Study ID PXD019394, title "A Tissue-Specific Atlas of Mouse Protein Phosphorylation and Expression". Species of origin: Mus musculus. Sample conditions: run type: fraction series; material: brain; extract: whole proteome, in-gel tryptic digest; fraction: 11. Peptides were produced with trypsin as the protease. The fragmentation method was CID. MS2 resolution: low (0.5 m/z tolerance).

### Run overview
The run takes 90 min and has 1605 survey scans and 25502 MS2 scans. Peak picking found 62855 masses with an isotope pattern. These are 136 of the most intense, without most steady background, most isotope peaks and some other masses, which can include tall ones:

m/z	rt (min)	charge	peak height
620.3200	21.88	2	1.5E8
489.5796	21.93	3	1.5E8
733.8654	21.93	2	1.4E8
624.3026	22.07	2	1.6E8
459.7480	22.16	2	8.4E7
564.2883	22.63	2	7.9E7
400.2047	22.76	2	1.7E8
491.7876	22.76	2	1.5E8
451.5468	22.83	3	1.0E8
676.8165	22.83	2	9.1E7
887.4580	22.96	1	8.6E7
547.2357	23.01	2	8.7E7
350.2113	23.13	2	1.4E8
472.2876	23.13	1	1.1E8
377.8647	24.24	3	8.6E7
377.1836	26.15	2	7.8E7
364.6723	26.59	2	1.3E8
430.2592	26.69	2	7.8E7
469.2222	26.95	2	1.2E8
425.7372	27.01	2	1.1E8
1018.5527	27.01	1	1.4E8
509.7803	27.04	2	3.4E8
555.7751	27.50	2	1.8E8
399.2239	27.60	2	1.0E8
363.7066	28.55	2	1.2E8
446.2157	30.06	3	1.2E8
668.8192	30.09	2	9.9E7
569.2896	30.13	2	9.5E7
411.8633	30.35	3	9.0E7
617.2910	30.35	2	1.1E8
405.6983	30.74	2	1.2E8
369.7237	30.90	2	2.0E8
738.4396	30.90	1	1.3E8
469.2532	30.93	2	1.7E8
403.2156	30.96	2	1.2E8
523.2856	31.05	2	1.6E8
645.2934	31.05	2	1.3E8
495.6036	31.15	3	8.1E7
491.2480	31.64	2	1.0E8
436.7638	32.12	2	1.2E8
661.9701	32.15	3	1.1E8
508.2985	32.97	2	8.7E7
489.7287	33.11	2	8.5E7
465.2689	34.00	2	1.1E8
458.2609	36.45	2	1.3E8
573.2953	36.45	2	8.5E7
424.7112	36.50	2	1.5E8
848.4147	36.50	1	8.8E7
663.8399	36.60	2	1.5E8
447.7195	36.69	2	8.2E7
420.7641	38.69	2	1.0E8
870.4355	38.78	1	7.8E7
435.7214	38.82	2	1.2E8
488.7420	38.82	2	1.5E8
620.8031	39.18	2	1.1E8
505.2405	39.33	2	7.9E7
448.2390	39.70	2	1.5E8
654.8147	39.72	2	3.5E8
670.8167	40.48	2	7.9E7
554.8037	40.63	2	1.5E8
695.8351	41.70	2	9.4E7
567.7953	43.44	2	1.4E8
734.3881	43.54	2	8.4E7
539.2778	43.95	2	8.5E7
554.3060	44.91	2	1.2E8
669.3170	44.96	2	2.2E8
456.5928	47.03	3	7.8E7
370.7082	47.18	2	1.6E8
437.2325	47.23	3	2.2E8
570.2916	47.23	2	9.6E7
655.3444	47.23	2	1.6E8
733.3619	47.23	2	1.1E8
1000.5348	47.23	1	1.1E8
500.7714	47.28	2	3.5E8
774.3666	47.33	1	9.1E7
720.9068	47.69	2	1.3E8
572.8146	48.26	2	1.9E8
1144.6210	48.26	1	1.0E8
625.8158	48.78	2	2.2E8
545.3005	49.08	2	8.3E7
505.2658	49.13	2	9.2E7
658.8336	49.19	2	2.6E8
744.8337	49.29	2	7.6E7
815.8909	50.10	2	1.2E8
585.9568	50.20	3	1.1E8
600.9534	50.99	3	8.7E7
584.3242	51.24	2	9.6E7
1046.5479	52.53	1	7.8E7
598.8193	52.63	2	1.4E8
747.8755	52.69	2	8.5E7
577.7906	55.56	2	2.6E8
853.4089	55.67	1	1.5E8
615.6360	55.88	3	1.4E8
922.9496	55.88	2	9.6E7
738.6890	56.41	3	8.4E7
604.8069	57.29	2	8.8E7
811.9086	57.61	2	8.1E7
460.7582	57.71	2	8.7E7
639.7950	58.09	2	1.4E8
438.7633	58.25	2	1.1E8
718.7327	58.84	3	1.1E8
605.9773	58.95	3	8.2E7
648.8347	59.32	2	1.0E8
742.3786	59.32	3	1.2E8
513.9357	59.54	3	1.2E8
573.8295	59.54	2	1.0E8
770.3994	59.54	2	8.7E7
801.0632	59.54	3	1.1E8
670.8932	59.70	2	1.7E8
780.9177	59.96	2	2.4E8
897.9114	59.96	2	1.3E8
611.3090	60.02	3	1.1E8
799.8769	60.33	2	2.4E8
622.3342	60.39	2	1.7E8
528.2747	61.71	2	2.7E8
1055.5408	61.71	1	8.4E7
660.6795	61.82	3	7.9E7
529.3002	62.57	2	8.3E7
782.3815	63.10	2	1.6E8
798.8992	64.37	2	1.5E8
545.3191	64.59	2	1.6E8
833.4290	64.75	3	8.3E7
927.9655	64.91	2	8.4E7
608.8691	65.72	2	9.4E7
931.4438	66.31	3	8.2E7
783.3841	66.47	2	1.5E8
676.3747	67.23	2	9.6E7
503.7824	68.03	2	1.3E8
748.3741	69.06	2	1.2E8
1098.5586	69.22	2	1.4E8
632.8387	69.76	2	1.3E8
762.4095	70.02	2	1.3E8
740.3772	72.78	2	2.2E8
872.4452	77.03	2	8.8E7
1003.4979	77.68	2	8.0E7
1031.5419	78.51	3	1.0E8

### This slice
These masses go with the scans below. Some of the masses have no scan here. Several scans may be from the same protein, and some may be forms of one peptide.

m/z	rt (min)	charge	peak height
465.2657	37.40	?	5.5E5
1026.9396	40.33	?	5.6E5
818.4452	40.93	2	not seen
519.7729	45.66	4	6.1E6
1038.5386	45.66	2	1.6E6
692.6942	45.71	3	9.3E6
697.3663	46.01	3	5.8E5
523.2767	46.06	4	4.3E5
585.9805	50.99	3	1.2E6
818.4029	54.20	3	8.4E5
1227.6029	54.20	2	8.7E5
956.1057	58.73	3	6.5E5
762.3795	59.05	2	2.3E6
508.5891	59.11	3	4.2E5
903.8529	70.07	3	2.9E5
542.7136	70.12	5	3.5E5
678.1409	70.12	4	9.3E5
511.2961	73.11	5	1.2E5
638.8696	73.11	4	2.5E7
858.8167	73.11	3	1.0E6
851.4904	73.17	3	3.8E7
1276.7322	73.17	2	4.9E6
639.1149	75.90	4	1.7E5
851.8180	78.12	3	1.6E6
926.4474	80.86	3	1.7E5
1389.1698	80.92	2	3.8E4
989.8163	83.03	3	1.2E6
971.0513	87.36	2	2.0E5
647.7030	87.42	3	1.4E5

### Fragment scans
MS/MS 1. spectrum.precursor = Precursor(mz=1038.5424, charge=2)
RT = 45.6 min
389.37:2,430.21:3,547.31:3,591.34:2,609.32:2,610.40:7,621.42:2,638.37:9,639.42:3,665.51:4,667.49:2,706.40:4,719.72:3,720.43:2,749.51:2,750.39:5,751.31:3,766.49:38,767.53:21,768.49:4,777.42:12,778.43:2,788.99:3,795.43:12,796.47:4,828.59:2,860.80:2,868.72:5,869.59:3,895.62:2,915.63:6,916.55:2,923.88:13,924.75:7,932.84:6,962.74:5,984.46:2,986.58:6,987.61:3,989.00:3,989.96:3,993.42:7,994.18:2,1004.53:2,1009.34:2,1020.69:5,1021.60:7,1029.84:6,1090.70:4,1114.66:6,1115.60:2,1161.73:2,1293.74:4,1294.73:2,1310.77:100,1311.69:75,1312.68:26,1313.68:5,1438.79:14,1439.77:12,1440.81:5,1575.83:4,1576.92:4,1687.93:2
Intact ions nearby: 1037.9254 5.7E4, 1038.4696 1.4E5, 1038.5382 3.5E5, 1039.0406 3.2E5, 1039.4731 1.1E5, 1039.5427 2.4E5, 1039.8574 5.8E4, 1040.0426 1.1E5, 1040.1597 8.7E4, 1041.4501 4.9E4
Explained peaks: 389.37 = y3 +TLR; 665.51 = y5 +FE; 828.59 = y6 +Y; 915.63 = y7 +S; 986.58 = y8 +A; 1114.66 = y9 +Q; 1310.77 = y11 +PV; 1438.79 = y12 +K; 1575.83 = y13 +H; 638.37 = b5; 766.49 = b6 +K; 962.74 = b8 +PV; 1090.70 = b9 +Q; 1161.73 = b10 +A; 1687.93 = b14; 1293.74 = y11-17; 923.88 = y15-18^2+; 621.42 = b5-17; 749.51 = b6-17; 610.40 = a5; 639.42 = b5 M+1; 767.53 = b6 M+1; 916.55 = y7 M+1; 987.61 = y8 M+1; 1115.60 = y9 M+1; 1294.73 = y11-17 M+1; 1311.69 = y11 M+1; 1439.77 = y12 M+1; 1576.92 = y13 M+1
Match: VLQC[+57.0215]HKPVQASYFETLR
P(correct): 99%
Source protein: Diphosphoinositol polyphosphate phosphohydrolase 1 (Nudt3, Q9JI46)

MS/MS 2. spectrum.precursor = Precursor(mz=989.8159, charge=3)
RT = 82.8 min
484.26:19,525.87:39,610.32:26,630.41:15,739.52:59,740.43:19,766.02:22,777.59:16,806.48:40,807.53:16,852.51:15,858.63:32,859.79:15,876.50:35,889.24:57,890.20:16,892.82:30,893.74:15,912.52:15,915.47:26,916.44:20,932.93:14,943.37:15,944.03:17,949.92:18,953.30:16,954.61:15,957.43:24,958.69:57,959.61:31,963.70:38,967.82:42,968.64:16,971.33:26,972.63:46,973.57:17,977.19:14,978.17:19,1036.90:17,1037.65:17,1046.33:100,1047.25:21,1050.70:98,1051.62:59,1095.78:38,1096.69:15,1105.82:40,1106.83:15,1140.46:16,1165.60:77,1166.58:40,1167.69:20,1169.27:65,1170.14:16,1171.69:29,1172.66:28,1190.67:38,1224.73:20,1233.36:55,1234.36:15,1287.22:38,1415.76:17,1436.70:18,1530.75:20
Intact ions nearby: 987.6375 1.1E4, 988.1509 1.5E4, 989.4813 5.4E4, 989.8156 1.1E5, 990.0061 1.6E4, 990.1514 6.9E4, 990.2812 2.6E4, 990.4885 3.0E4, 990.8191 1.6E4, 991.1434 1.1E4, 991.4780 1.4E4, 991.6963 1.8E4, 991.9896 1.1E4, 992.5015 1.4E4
Explained peaks: 610.32 = y5; 739.52 = y6 +E; 852.51 = y7 +I; 1050.70 = y9 +PT; 525.87 = y9^2+; 1165.60 = y10 +D; 1415.76 = y12 +SY; 1530.75 = y13 +D; 766.02 = y13^2+; 889.24 = y15^2+ +FV; 953.30 = y16^2+ +Q; 1046.33 = y18^2+ +EG; 1095.78 = y19^2+ +V; 1169.27 = y20^2+ +F; 1233.36 = y21^2+ +Q; 630.41 = b6; 777.59 = b7 +F; 876.50 = b8 +V; 1190.67 = b11 +EGQ; 1436.70 = b13 +FV; 944.03 = y16-18^2+; 484.26 = b5-18; 1105.82 = b20-18^2+; 740.43 = y6 M+1; 1051.62 = y9 M+1; 1166.58 = y10 M+1
Match: SSLTIQFVEGQFVDSYDPTIENTFTK as its M+1 isotope
P(correct): 90%
Source protein: GTP-binding protein Rheb (Rheb, Q921J2)

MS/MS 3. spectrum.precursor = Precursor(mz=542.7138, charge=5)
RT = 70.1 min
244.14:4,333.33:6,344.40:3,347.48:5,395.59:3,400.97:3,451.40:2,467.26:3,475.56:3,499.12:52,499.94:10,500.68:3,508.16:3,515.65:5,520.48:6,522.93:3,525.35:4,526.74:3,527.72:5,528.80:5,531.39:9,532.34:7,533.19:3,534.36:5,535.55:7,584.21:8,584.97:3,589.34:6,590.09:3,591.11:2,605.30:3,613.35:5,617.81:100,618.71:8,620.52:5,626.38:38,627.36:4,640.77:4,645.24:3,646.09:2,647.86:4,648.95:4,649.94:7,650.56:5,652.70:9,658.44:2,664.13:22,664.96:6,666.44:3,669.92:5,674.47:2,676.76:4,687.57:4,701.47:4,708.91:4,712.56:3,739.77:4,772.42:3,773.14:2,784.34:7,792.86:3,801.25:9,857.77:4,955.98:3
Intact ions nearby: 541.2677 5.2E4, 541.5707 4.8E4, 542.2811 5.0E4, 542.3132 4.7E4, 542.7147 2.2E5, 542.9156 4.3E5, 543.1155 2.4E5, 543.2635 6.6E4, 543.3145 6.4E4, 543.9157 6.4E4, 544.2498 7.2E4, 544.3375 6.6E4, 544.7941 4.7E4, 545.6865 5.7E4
Explained peaks: 499.12 = y9^2+; 584.21 = y11^2+ +GI; 626.38 = y17^3+; 664.13 = y18^3+ +L; 244.14 = b2 +NE; 801.25 = b14^2+
Match: NELHNLLDKPQLQGIPVLVLGN[+0.9840]KR
P(correct): 90%
Source protein: ADP-ribosylation factor-like protein 8B (Arl8b, Q9CQW2) (or a close relative)

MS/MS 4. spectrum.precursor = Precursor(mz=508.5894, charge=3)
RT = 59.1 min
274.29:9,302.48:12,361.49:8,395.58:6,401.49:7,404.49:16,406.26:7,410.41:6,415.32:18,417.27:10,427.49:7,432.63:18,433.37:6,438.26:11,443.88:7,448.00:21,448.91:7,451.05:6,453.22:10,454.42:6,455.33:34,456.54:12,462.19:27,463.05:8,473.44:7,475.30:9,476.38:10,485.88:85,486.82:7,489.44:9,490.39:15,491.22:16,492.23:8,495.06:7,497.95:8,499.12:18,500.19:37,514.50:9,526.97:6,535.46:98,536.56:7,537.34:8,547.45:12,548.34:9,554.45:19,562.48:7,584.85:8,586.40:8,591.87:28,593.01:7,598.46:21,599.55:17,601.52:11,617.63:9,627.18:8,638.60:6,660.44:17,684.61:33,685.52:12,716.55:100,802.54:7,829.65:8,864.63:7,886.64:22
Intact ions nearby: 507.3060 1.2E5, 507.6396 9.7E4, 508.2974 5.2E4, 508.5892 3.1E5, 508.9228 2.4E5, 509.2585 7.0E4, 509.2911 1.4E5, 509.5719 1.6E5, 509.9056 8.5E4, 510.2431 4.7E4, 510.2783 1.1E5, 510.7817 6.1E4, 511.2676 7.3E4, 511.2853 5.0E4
Explained peaks: 547.45 = y5; 274.29 = y5^2+; 660.44 = y6 +I; 404.49 = y7^2+ +M[+15.9949]; 485.88 = y8^2+ +Y; 535.46 = y9^2+ +V; 591.87 = y10^2+ +I; 684.61 = y12^2+ +NA; 455.33 = b5; 554.45 = b6 +V; 864.63 = b8 +YM[+15.9949]; 489.44 = b9^2+ +I; 415.32 = y4-17
Match: GVNAIVYM[+15.9949]IDAADR
P(correct): 99%
Source protein: ADP-ribosylation factor-like protein 8B (Arl8b, Q9CQW2)

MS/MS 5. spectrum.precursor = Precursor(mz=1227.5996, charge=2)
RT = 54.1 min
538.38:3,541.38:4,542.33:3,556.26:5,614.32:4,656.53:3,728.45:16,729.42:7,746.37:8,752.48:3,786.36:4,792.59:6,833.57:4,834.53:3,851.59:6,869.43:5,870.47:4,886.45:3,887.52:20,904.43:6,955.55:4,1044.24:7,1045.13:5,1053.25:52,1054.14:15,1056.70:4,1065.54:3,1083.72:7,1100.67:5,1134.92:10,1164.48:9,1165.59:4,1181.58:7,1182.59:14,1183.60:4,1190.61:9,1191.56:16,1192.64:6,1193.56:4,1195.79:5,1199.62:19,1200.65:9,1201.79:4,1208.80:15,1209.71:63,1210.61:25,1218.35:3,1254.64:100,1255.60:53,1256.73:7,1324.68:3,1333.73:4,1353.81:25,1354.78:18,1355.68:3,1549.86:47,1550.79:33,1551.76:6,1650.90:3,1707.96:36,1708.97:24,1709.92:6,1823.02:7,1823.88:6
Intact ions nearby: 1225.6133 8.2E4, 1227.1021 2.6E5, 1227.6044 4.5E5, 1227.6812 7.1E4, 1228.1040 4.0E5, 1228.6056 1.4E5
Explained peaks: 792.59 = y8; 955.55 = y9 +Y; 1056.70 = y10 +T; 1254.64 = y12 +PT; 1353.81 = y13 +V; 1549.86 = y15 +PV; 1650.90 = y16 +T; 1707.96 = y17 +G; 1823.02 = y18 +N[+0.9840]; 1053.25 = y21^2+ +PAN; 1134.92 = y22^2+ +Y; 746.37 = b7; 904.43 = b9 +GT; 1100.67 = b11 +PV; 1199.62 = b12 +V; 614.32 = b6-17; 728.45 = b7-18; 786.36 = b8-17; 886.45 = b9-18; 887.52 = b9-17; 1181.58 = b12-18; 1182.59 = b12-17; 1183.60 = b12-17 M+1; 1200.65 = b12 M+1; 1255.60 = y12 M+1; 1354.78 = y13 M+1; 1550.79 = y15 M+1; 1708.97 = y17 M+1; 1823.88 = y18 M+1
Match: QGYPANN[+0.9840]GTPVVPTTYSSSVSGIR as its M+1 isotope
P(correct): 90%
Source protein: Diphosphoinositol polyphosphate phosphohydrolase 1 (Nudt3, Q9JI46)

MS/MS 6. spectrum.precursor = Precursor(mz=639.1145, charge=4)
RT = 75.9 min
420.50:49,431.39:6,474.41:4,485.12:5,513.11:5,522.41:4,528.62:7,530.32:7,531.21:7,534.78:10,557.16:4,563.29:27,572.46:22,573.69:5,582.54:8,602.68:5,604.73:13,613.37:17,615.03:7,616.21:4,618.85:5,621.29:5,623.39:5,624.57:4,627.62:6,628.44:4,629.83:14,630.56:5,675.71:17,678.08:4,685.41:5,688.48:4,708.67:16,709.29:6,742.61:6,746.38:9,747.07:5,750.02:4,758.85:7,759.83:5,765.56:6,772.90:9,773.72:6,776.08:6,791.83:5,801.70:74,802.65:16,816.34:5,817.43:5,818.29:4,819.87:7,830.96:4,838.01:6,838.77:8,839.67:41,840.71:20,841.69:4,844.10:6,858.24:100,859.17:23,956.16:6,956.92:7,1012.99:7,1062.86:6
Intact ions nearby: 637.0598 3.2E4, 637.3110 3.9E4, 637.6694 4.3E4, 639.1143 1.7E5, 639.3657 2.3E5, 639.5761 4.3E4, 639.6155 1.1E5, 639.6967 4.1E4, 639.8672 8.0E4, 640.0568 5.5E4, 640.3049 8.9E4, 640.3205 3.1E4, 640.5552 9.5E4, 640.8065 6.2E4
Explained peaks: 431.39 = y4; 530.32 = y5 +V; 742.61 = y7 +VL; 839.67 = y8 +P; 420.50 = y8^2+; 772.90 = b13^2+; 801.70 = b14^2+ +G; 534.78 = b14^3+; 858.24 = b15^2+ +I; 572.46 = b15^3+; 604.73 = b16^3+ +P; 675.71 = b18^3+ +VL; 746.38 = b20^3+ +VL; 708.67 = b19^3+ or b12^2+; 840.71 = y8 M+1
Match: N[+0.9840]ELHNLLDKPQLQGIPVLVLGNK
P(correct): 45%
Competing matches: NELHN[+0.9840]LLDKPQLQGIPVLVLGNK, probability 35%; NELHNLLDKPQ[+0.9840]LQGIPVLVLGNK, probability 10%; NELHNLLDKPQLQ[+0.9840]GIPVLVLGNK, probability 10%
Source protein: ADP-ribosylation factor-like protein 8B (Arl8b, Q9CQW2) (or a close relative)

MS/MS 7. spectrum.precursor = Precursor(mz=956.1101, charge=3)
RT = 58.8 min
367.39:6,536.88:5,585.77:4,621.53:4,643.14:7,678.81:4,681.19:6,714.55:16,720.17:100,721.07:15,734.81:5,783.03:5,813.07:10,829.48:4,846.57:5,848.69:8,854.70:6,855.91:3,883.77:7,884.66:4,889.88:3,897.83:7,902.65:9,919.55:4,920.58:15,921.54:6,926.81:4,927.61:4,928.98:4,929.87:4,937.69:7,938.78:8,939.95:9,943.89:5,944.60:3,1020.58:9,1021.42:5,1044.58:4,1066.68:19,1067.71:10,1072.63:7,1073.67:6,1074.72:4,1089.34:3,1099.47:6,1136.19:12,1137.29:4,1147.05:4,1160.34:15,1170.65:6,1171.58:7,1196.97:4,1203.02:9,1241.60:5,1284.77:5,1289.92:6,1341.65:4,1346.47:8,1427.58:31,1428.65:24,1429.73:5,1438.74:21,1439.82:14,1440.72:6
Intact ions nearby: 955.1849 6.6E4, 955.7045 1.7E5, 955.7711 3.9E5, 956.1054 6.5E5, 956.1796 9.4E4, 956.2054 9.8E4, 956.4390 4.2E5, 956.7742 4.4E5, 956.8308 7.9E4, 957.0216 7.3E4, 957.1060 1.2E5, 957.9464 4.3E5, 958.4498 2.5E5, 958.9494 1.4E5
Explained peaks: no ion series assigned
Match: not identified

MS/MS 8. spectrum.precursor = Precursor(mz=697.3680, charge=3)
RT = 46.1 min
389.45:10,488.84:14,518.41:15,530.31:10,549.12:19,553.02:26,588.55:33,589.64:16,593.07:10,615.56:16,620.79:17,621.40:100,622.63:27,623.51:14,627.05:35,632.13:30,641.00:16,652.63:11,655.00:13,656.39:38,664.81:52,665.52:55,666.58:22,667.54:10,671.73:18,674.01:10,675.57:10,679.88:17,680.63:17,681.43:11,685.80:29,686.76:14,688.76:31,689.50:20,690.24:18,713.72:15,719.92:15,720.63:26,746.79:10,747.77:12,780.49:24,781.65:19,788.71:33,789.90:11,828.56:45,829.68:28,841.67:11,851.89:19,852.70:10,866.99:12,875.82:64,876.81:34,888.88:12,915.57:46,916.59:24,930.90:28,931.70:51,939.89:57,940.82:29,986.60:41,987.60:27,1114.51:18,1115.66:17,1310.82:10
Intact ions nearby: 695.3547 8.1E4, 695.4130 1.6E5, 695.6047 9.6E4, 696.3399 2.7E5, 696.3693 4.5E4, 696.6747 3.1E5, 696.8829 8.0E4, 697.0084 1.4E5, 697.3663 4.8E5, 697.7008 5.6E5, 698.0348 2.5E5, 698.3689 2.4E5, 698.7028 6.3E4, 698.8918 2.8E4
Against scan 1, the neutral mass is about 14.01 Da heavier. Recurring here: that scan's y3, y5, y6, y7, y8, y9 and y11. Moved by the same mass: scan 1's b6 to 780.49.
Explained peaks: 389.45 = y3 +TLR; 518.41 = y4 +E; 665.52 = y5 +F; 828.56 = y6 +Y; 915.57 = y7 +S; 986.60 = y8 +A; 1114.51 = y9 +Q; 1310.82 = y11 +PV; 719.92 = y12^2+ +K; 788.71 = y13^2+ +H; 875.82 = y14^2+ +C[+71.0371]; 939.89 = y15^2+ +Q; 627.05 = y15^3+; 664.81 = y16^3+ +L; 780.49 = b6; 488.84 = b8^2+ +PV; 553.02 = b9^2+ +Q; 588.55 = b10^2+ +A; 632.13 = b11^2+ +S; 713.72 = b12^2+ +Y; 666.58 = y5 M+1; 829.68 = y6 M+1; 916.59 = y7 M+1; 987.60 = y8 M+1
Match: VLQC[+71.0371]HKPVQASYFETLR
P(correct): 90%
Source protein: Diphosphoinositol polyphosphate phosphohydrolase 1 (Nudt3, Q9JI46)

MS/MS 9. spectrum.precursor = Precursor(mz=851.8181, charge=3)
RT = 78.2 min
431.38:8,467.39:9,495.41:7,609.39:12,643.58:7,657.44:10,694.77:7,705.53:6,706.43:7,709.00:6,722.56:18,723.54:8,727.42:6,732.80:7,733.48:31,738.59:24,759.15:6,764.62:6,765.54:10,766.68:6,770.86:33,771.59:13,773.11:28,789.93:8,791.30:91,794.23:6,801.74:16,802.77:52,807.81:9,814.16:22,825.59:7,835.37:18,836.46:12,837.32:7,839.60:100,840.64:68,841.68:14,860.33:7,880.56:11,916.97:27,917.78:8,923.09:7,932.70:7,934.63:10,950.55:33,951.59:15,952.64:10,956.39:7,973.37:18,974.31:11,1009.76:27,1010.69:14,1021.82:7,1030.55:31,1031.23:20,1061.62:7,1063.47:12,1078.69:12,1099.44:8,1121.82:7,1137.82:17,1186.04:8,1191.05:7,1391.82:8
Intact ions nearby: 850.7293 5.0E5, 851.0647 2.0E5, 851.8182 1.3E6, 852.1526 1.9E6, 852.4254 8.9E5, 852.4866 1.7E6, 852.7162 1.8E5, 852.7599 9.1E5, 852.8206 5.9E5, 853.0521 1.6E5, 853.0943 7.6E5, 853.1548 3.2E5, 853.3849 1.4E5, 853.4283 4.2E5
Explained peaks: 431.38 = y4; 839.60 = y8; 1009.76 = y10 +GI; 1137.82 = y11 +Q; 738.59 = y14^2+ +PQL; 802.77 = y15^2+ +K; 860.33 = y16^2+ +D; 916.97 = y17^2+ +L; 973.37 = y18^2+ +L; 1030.55 = y19^2+ +N[+0.9840]; 1099.44 = y20^2+ +H; 733.48 = y20^3+; 770.86 = y21^3+ +L; 814.16 = y22^3+ +E; 609.39 = b5; 722.56 = b6 +L; 950.55 = b8 +LD; 1078.69 = b9 +K; 709.00 = b12^2+ +PQL; 773.11 = b13^2+ +Q; 801.74 = b14^2+ +G; 956.39 = b17^2+ +IPV; 934.63 = y9-18; 1021.82 = y19-18^2+; 1061.62 = b9-17; 723.54 = b6 M+1; 840.64 = y8 M+1; 951.59 = b8 M+1; 1010.69 = y10 M+1
Match: NELHN[+0.9840]LLDKPQLQGIPVLVLGNK
P(correct): 60%
Competing matches: N[+0.9840]ELHNLLDKPQLQGIPVLVLGNK, probability 35%
Source protein: ADP-ribosylation factor-like protein 8B (Arl8b, Q9CQW2) (or a close relative)

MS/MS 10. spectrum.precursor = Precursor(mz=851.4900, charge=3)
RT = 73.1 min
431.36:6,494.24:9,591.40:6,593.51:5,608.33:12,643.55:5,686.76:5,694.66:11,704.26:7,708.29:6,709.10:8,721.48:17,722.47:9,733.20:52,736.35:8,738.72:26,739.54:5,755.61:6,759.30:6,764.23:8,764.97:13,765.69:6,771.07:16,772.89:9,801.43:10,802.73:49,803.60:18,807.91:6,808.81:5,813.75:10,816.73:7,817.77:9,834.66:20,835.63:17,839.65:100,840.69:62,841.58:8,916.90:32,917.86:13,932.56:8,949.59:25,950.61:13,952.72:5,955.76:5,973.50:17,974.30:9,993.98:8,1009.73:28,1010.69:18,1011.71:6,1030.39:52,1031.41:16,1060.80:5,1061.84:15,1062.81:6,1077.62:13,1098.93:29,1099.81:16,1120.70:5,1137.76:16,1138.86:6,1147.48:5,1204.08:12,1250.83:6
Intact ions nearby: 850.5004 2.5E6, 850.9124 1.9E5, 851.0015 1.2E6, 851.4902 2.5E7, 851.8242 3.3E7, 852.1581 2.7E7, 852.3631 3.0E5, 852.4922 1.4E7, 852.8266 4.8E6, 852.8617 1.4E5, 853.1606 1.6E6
Explained peaks: 431.36 = y4; 643.55 = y6 +LV; 839.65 = y8 +PV; 952.72 = y9 +I; 1009.73 = y10 +G; 1137.76 = y11 +Q; 1250.83 = y12 +L; 738.72 = y14^2+ +PQ; 802.73 = y15^2+ +K; 916.90 = y17^2+ +LD; 973.50 = y18^2+ +L; 1030.39 = y19^2+ +N; 1098.93 = y20^2+ +H; 733.20 = y20^3+; 813.75 = y22^3+ +EL; 494.24 = b4; 608.33 = b5 +N; 721.48 = b6 +L; 834.66 = b7 +L; 949.59 = b8 +D; 1077.62 = b9 +K; 772.89 = b13^2+; 955.76 = b17^2+; 1061.84 = b19^2+ +LV; 1204.08 = b22^2+ +LGN; 591.40 = b5-17; 932.56 = b8-17; 722.47 = b6 M+1; 840.69 = y8 M+1; 950.61 = b8 M+1; 1010.69 = y10 M+1; 1138.86 = y11 M+1
Match: NELHNLLDKPQLQGIPVLVLGNK
P(correct): 99%
Source protein: ADP-ribosylation factor-like protein 8B (Arl8b, Q9CQW2) (or a close relative)

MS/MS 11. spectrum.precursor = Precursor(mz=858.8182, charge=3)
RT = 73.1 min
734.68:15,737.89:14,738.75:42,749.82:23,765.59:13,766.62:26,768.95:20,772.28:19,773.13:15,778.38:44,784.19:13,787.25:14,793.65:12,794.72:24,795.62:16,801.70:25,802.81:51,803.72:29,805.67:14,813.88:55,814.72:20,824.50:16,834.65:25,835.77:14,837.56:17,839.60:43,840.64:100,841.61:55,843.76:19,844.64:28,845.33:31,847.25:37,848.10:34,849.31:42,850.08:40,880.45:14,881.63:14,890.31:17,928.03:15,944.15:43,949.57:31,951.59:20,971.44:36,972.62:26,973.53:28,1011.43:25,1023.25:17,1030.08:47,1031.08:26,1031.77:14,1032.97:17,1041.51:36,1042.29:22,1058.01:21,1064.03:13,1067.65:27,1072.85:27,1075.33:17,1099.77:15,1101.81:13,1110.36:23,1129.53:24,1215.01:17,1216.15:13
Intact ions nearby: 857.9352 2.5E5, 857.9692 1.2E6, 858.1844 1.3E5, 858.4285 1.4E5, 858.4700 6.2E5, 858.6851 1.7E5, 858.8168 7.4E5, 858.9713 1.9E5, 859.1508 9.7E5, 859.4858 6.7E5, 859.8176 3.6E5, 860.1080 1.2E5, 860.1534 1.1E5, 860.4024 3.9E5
Explained peaks: 839.60 = y8; 738.75 = y14^2+; 802.81 = y15^2+ +K; 1041.51 = y19^2+; 971.44 = b8; 1023.25 = b18^2+; 1072.85 = b19^2+ +V; 1215.01 = b22^2+ +LGN; 972.62 = b8 M+1
Match: NELHNLLDKPQLQGIPVLVLGNK with a sodium ion in place of a proton (+21.982 Da) (unlocalised)
P(correct): 35%
Source protein: ADP-ribosylation factor-like protein 8B (Arl8b, Q9CQW2) (or a close relative), if the peptide is right

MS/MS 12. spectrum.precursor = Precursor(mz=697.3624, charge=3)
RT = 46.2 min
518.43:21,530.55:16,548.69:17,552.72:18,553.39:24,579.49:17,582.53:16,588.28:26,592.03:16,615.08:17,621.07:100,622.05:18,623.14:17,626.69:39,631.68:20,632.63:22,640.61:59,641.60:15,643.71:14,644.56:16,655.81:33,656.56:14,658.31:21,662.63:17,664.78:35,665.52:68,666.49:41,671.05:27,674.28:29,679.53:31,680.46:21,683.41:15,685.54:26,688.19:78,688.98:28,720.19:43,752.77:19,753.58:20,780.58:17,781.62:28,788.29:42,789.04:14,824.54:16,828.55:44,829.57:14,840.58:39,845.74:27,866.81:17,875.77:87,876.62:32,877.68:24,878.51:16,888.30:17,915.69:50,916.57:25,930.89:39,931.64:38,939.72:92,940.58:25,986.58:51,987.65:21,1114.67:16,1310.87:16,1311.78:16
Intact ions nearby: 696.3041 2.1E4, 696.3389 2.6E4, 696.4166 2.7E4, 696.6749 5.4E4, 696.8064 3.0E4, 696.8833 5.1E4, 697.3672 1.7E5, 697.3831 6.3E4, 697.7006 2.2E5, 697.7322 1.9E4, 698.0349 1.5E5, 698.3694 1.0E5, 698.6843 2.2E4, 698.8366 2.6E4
The same precursor as scan 8 and at about the same time. The peaks in common include that scan's y8, y9, y11, y12^2+, y13^2+, y14^2+, y15^2+ and y16^3+.
Explained peaks: 518.43 = y4; 665.52 = y5 +F; 828.55 = y6 +Y; 915.69 = y7 +S; 986.58 = y8 +A; 1114.67 = y9 +Q; 1310.87 = y11 +PV; 655.81 = y11^2+; 720.19 = y12^2+ +K; 788.29 = y13^2+ +H; 875.77 = y14^2+ +C[+71.0371]; 939.72 = y15^2+ +Q; 664.78 = y16^3+ +L; 780.58 = b6; 829.57 = y6 M+1; 916.57 = y7 M+1; 987.65 = y8 M+1; 1311.78 = y11 M+1
Match: VLQC[+71.0371]HKPVQASYFETLR
P(correct): 90%
Source protein: Diphosphoinositol polyphosphate phosphohydrolase 1 (Nudt3, Q9JI46)

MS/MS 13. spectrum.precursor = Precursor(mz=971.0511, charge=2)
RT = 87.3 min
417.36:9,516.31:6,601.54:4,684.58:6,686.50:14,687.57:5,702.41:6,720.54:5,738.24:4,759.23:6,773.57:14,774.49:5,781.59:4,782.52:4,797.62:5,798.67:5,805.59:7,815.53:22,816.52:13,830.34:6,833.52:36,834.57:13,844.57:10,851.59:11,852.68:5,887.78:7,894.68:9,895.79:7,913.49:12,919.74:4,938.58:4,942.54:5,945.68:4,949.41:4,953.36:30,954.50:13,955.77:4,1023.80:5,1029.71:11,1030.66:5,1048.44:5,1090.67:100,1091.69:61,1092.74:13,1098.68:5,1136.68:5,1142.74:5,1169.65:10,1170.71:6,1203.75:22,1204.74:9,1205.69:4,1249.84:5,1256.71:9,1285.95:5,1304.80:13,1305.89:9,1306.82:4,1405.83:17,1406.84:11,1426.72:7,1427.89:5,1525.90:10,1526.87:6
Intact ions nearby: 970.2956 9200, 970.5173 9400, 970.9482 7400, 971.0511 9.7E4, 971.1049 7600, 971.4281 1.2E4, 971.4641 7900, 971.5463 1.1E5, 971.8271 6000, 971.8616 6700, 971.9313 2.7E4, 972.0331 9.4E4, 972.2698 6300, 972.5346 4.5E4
Explained peaks: 781.59 = y7; 894.68 = y8 +L; 1090.67 = y10 +PV; 1203.75 = y11 +L; 1304.80 = y12 +T; 1405.83 = y13 +T; 738.24 = b7; 851.59 = b8 +L; 833.52 = b8-18; 1029.71 = b10-18; 1142.74 = b11-18; 834.57 = b8-18 M+1; 852.68 = b8 M+1; 895.79 = y8 M+1; 1030.66 = b10-18 M+1; 1091.69 = y10 M+1; 1204.74 = y11 M+1; 1305.89 = y12 M+1; 1406.84 = y13 M+1
Match: TYASLTTLPVLATIVSYK
P(correct): 90%
Source protein: Complex I assembly factor TMEM126B, mitochondrial (Tmem126b, Q9D1R1)

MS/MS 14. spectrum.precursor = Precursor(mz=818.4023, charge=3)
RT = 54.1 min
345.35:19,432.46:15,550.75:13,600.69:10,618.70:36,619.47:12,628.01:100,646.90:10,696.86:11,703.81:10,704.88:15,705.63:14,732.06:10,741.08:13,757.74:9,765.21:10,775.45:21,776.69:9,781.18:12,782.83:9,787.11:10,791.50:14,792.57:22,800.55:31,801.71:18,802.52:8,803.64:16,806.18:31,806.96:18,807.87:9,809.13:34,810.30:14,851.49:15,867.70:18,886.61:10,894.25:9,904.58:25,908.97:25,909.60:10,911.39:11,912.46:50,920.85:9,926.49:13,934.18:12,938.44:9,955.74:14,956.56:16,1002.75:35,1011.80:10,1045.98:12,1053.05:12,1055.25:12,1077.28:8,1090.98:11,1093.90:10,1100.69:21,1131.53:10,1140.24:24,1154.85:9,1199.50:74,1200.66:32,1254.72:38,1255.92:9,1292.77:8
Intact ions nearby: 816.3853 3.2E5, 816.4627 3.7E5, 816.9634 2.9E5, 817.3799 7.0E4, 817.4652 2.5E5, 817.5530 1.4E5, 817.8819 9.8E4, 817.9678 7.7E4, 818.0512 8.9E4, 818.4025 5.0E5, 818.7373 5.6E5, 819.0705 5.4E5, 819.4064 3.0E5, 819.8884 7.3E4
Explained peaks: 345.35 = y3 +GIR; 432.46 = y4 +S; 618.70 = y6 +SV; 705.63 = y7 +S; 792.57 = y8 +S; 955.74 = y9 +Y; 1254.72 = y12 +PTT; 628.01 = y12^2+; 803.64 = b8; 904.58 = b9 +T; 1100.69 = b11 +PV; 600.69 = b12^2+ +V; 1011.80 = b20^2+; 1055.25 = b21^2+ +S; 1140.24 = b23^2+ +GI; 741.08 = b15-18^2+; 909.60 = b18-18^2+; 1002.75 = b20-18^2+
Match: QGYPANN[+0.9840]GTPVVPTTYSSSVSGIR
P(correct): 45%
Competing matches: QGYPAN[+0.9840]NGTPVVPTTYSSSVSGIR, probability 30%; Q[+0.9840]GYPANNGTPVVPTTYSSSVSGIR, probability 10%
Source protein: Diphosphoinositol polyphosphate phosphohydrolase 1 (Nudt3, Q9JI46)

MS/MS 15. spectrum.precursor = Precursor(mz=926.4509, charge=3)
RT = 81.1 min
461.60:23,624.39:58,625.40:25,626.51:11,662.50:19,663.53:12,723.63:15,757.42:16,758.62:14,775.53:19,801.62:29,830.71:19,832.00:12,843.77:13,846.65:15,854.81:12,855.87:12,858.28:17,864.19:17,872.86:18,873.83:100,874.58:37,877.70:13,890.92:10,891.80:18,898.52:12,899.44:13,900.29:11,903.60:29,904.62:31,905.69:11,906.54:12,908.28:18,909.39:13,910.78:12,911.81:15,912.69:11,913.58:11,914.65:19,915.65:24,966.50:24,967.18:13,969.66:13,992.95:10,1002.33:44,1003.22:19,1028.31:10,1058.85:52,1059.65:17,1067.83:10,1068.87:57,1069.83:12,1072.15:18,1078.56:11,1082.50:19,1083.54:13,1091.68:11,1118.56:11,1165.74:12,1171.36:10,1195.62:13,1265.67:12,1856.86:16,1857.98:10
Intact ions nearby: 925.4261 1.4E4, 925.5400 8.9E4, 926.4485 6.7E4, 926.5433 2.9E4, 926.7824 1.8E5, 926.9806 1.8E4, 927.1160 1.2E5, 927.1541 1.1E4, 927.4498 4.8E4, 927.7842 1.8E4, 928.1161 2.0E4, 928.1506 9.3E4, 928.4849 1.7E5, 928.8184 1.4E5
Explained peaks: 624.39 = y5; 723.63 = y6 +V; 461.60 = y8^2+ +PT; 830.71 = y14^2+; 966.50 = y17^2+ +SGQ; 1002.33 = y18^2+ +A; 1058.85 = y19^2+ +I; 662.50 = b6; 775.53 = b7 +I; 846.65 = b8 +A; 1118.56 = b11 +SGQ; 1265.67 = b12 +F; 872.86 = b16^2+; 1856.86 = b17 +I; 1028.31 = b19^2+ +PT; 903.60 = y8-18; 904.62 = y8-17; 915.65 = b9-18; 1068.87 = b20-18^2+; 625.40 = y5 M+1; 905.69 = y8-17 M+1; 1857.98 = b17 M+1
Match: TTFVNVIASGQFSEDM[+15.9949]IPTVGFNMR
P(correct): 90%
Source protein: ADP-ribosylation factor-like protein 8B (Arl8b, Q9CQW2)

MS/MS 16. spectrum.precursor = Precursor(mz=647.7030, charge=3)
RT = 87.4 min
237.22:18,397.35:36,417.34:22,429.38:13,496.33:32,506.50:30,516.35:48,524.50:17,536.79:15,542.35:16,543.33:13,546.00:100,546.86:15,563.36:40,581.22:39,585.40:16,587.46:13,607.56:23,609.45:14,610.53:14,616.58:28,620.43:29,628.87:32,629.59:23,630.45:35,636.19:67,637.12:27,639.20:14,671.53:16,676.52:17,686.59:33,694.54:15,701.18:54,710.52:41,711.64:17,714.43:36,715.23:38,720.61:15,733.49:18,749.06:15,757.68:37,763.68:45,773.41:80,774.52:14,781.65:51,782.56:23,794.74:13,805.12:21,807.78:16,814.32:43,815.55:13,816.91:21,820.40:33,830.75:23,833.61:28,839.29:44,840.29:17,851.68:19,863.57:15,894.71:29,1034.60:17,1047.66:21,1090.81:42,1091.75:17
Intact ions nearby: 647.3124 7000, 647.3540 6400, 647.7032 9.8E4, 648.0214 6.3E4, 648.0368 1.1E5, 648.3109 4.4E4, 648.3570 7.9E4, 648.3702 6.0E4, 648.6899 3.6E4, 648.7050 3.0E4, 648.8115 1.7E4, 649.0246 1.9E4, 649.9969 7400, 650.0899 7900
Same neutral mass as scan 13, in a different charge state and at about the same time. Recurring here: scan 13's b8, y7, y8 and y10.
Explained peaks: 397.35 = y3 +SYK; 496.33 = y4 +V; 609.45 = y5 +I; 710.52 = y6 +T; 781.65 = y7 +A; 894.71 = y8 +L; 1090.81 = y10 +PV; 546.00 = y10^2+; 839.29 = y16^2+; 851.68 = b8; 1047.66 = b10 +PV; 524.50 = b10^2+; 581.22 = b11^2+ +L; 616.58 = b12^2+ +A; 773.41 = b15^2+ +TIV; 816.91 = b16^2+ +S; 794.74 = y15-18^2+; 833.61 = b8-18; 607.56 = b12-18^2+; 807.78 = b16-18^2+; 237.22 = a2; 711.64 = y6 M+1; 782.56 = y7 M+1; 1091.75 = y10 M+1
Match: TYASLTTLPVLATIVSYK
P(correct): 99%
Source protein: Complex I assembly factor TMEM126B, mitochondrial (Tmem126b, Q9D1R1)

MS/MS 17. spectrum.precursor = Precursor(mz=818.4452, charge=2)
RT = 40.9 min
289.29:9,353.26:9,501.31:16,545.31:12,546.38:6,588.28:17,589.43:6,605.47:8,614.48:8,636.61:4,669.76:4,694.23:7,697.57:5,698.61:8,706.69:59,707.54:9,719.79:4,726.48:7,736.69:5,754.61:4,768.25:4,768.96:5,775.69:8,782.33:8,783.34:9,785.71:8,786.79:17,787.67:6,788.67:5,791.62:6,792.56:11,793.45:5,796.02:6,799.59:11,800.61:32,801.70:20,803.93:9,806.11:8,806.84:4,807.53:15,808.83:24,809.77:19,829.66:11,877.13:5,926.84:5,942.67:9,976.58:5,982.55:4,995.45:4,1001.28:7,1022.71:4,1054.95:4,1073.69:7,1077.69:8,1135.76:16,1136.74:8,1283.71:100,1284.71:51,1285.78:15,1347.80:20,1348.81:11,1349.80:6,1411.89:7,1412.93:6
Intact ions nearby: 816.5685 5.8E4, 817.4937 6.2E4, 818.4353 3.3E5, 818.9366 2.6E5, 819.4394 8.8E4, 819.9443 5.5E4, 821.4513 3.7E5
Explained peaks: 289.29 = y2 +NR; 501.31 = y4 +PD; 614.48 = y5 +L; 829.66 = y7 +SQ; 942.67 = y8 +L; 1073.69 = y9 +M; 1283.71 = y11 +PL; 1411.89 = y12 +K; 706.69 = y12^2+; 353.26 = b3 +SHK; 807.53 = b7; 1022.71 = b9 +SQ; 1135.76 = b10 +L; 1347.80 = b12 +PD; 545.31 = b5-18; 1136.74 = b10 M+1; 1284.71 = y11 M+1; 1348.81 = b12 M+1; 1412.93 = y12 M+1
Match: SHKPLMLSQLPDNR
P(correct): 90%
Source protein: Ras-related protein Rab-33B (Rab33b, O35963)

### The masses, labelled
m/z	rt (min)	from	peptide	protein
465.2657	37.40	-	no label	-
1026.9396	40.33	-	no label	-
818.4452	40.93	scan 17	SHKPLMLSQLPDNR	Rab33b
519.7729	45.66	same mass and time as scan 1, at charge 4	VLQC[+57.0215]HKPVQASYFETLR	Nudt3
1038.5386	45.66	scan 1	VLQC[+57.0215]HKPVQASYFETLR	Nudt3
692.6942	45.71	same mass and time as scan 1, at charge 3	VLQC[+57.0215]HKPVQASYFETLR	Nudt3
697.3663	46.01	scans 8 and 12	VLQC[+71.0371]HKPVQASYFETLR	Nudt3
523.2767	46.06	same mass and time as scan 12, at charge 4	VLQC[+71.0371]HKPVQASYFETLR	Nudt3
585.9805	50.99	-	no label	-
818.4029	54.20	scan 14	QGYPANN[+0.9840]GTPVVPTTYSSSVSGIR (site uncertain)	Nudt3
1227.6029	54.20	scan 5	QGYPANN[+0.9840]GTPVVPTTYSSSVSGIR as its M+1 isotope	Nudt3
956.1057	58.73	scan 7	no label	-
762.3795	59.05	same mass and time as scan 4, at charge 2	GVNAIVYM[+15.9949]IDAADR	Arl8b
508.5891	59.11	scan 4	GVNAIVYM[+15.9949]IDAADR	Arl8b
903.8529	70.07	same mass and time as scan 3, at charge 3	NELHNLLDKPQLQGIPVLVLGN[+0.9840]KR	Arl8b (or a close relative)
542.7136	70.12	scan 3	NELHNLLDKPQLQGIPVLVLGN[+0.9840]KR	Arl8b (or a close relative)
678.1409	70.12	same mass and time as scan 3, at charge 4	NELHNLLDKPQLQGIPVLVLGN[+0.9840]KR	Arl8b (or a close relative)
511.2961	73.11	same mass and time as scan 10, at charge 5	NELHNLLDKPQLQGIPVLVLGNK	Arl8b (or a close relative)
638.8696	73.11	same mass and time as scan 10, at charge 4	NELHNLLDKPQLQGIPVLVLGNK	Arl8b (or a close relative)
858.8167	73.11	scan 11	NELHNLLDKPQLQGIPVLVLGNK with a sodium ion in place of a proton (+21.982 Da); the site is not settled (only a guess)	Arl8b (or a close relative), if the peptide is right
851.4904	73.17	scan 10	NELHNLLDKPQLQGIPVLVLGNK	Arl8b (or a close relative)
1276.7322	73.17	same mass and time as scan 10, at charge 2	NELHNLLDKPQLQGIPVLVLGNK	Arl8b (or a close relative)
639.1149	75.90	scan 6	N[+0.9840]ELHNLLDKPQLQGIPVLVLGNK (site uncertain)	Arl8b (or a close relative)
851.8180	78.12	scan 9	NELHN[+0.9840]LLDKPQLQGIPVLVLGNK (site uncertain)	Arl8b (or a close relative)
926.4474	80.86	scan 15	TTFVNVIASGQFSEDM[+15.9949]IPTVGFNMR	Arl8b
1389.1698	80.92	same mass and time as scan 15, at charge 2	TTFVNVIASGQFSEDM[+15.9949]IPTVGFNMR	Arl8b
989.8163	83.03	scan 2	SSLTIQFVEGQFVDSYDPTIENTFTK as its M+1 isotope	Rheb
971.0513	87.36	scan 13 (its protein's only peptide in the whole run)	TYASLTTLPVLATIVSYK	Tmem126b (rests on one peptide)
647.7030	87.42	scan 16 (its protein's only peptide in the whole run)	TYASLTTLPVLATIVSYK	Tmem126b (rests on one peptide)

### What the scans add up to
- Scans 1, 5, 8, 12 and 14: 2 peptides of Diphosphoinositol polyphosphate phosphohydrolase 1 (Nudt3, Q9JI46). These scans cover residues 128-168 of its 168 residues.
- Scans 3, 4, 6, 9, 10 and 15: 4 peptides of ADP-ribosylation factor-like protein 8B (Arl8b, Q9CQW2). These scans cover residues 34-58, 88-101 and 109-132 of its 186 residues. 2 of the peptides could also come from a close relative. Scan 11 may belong here too.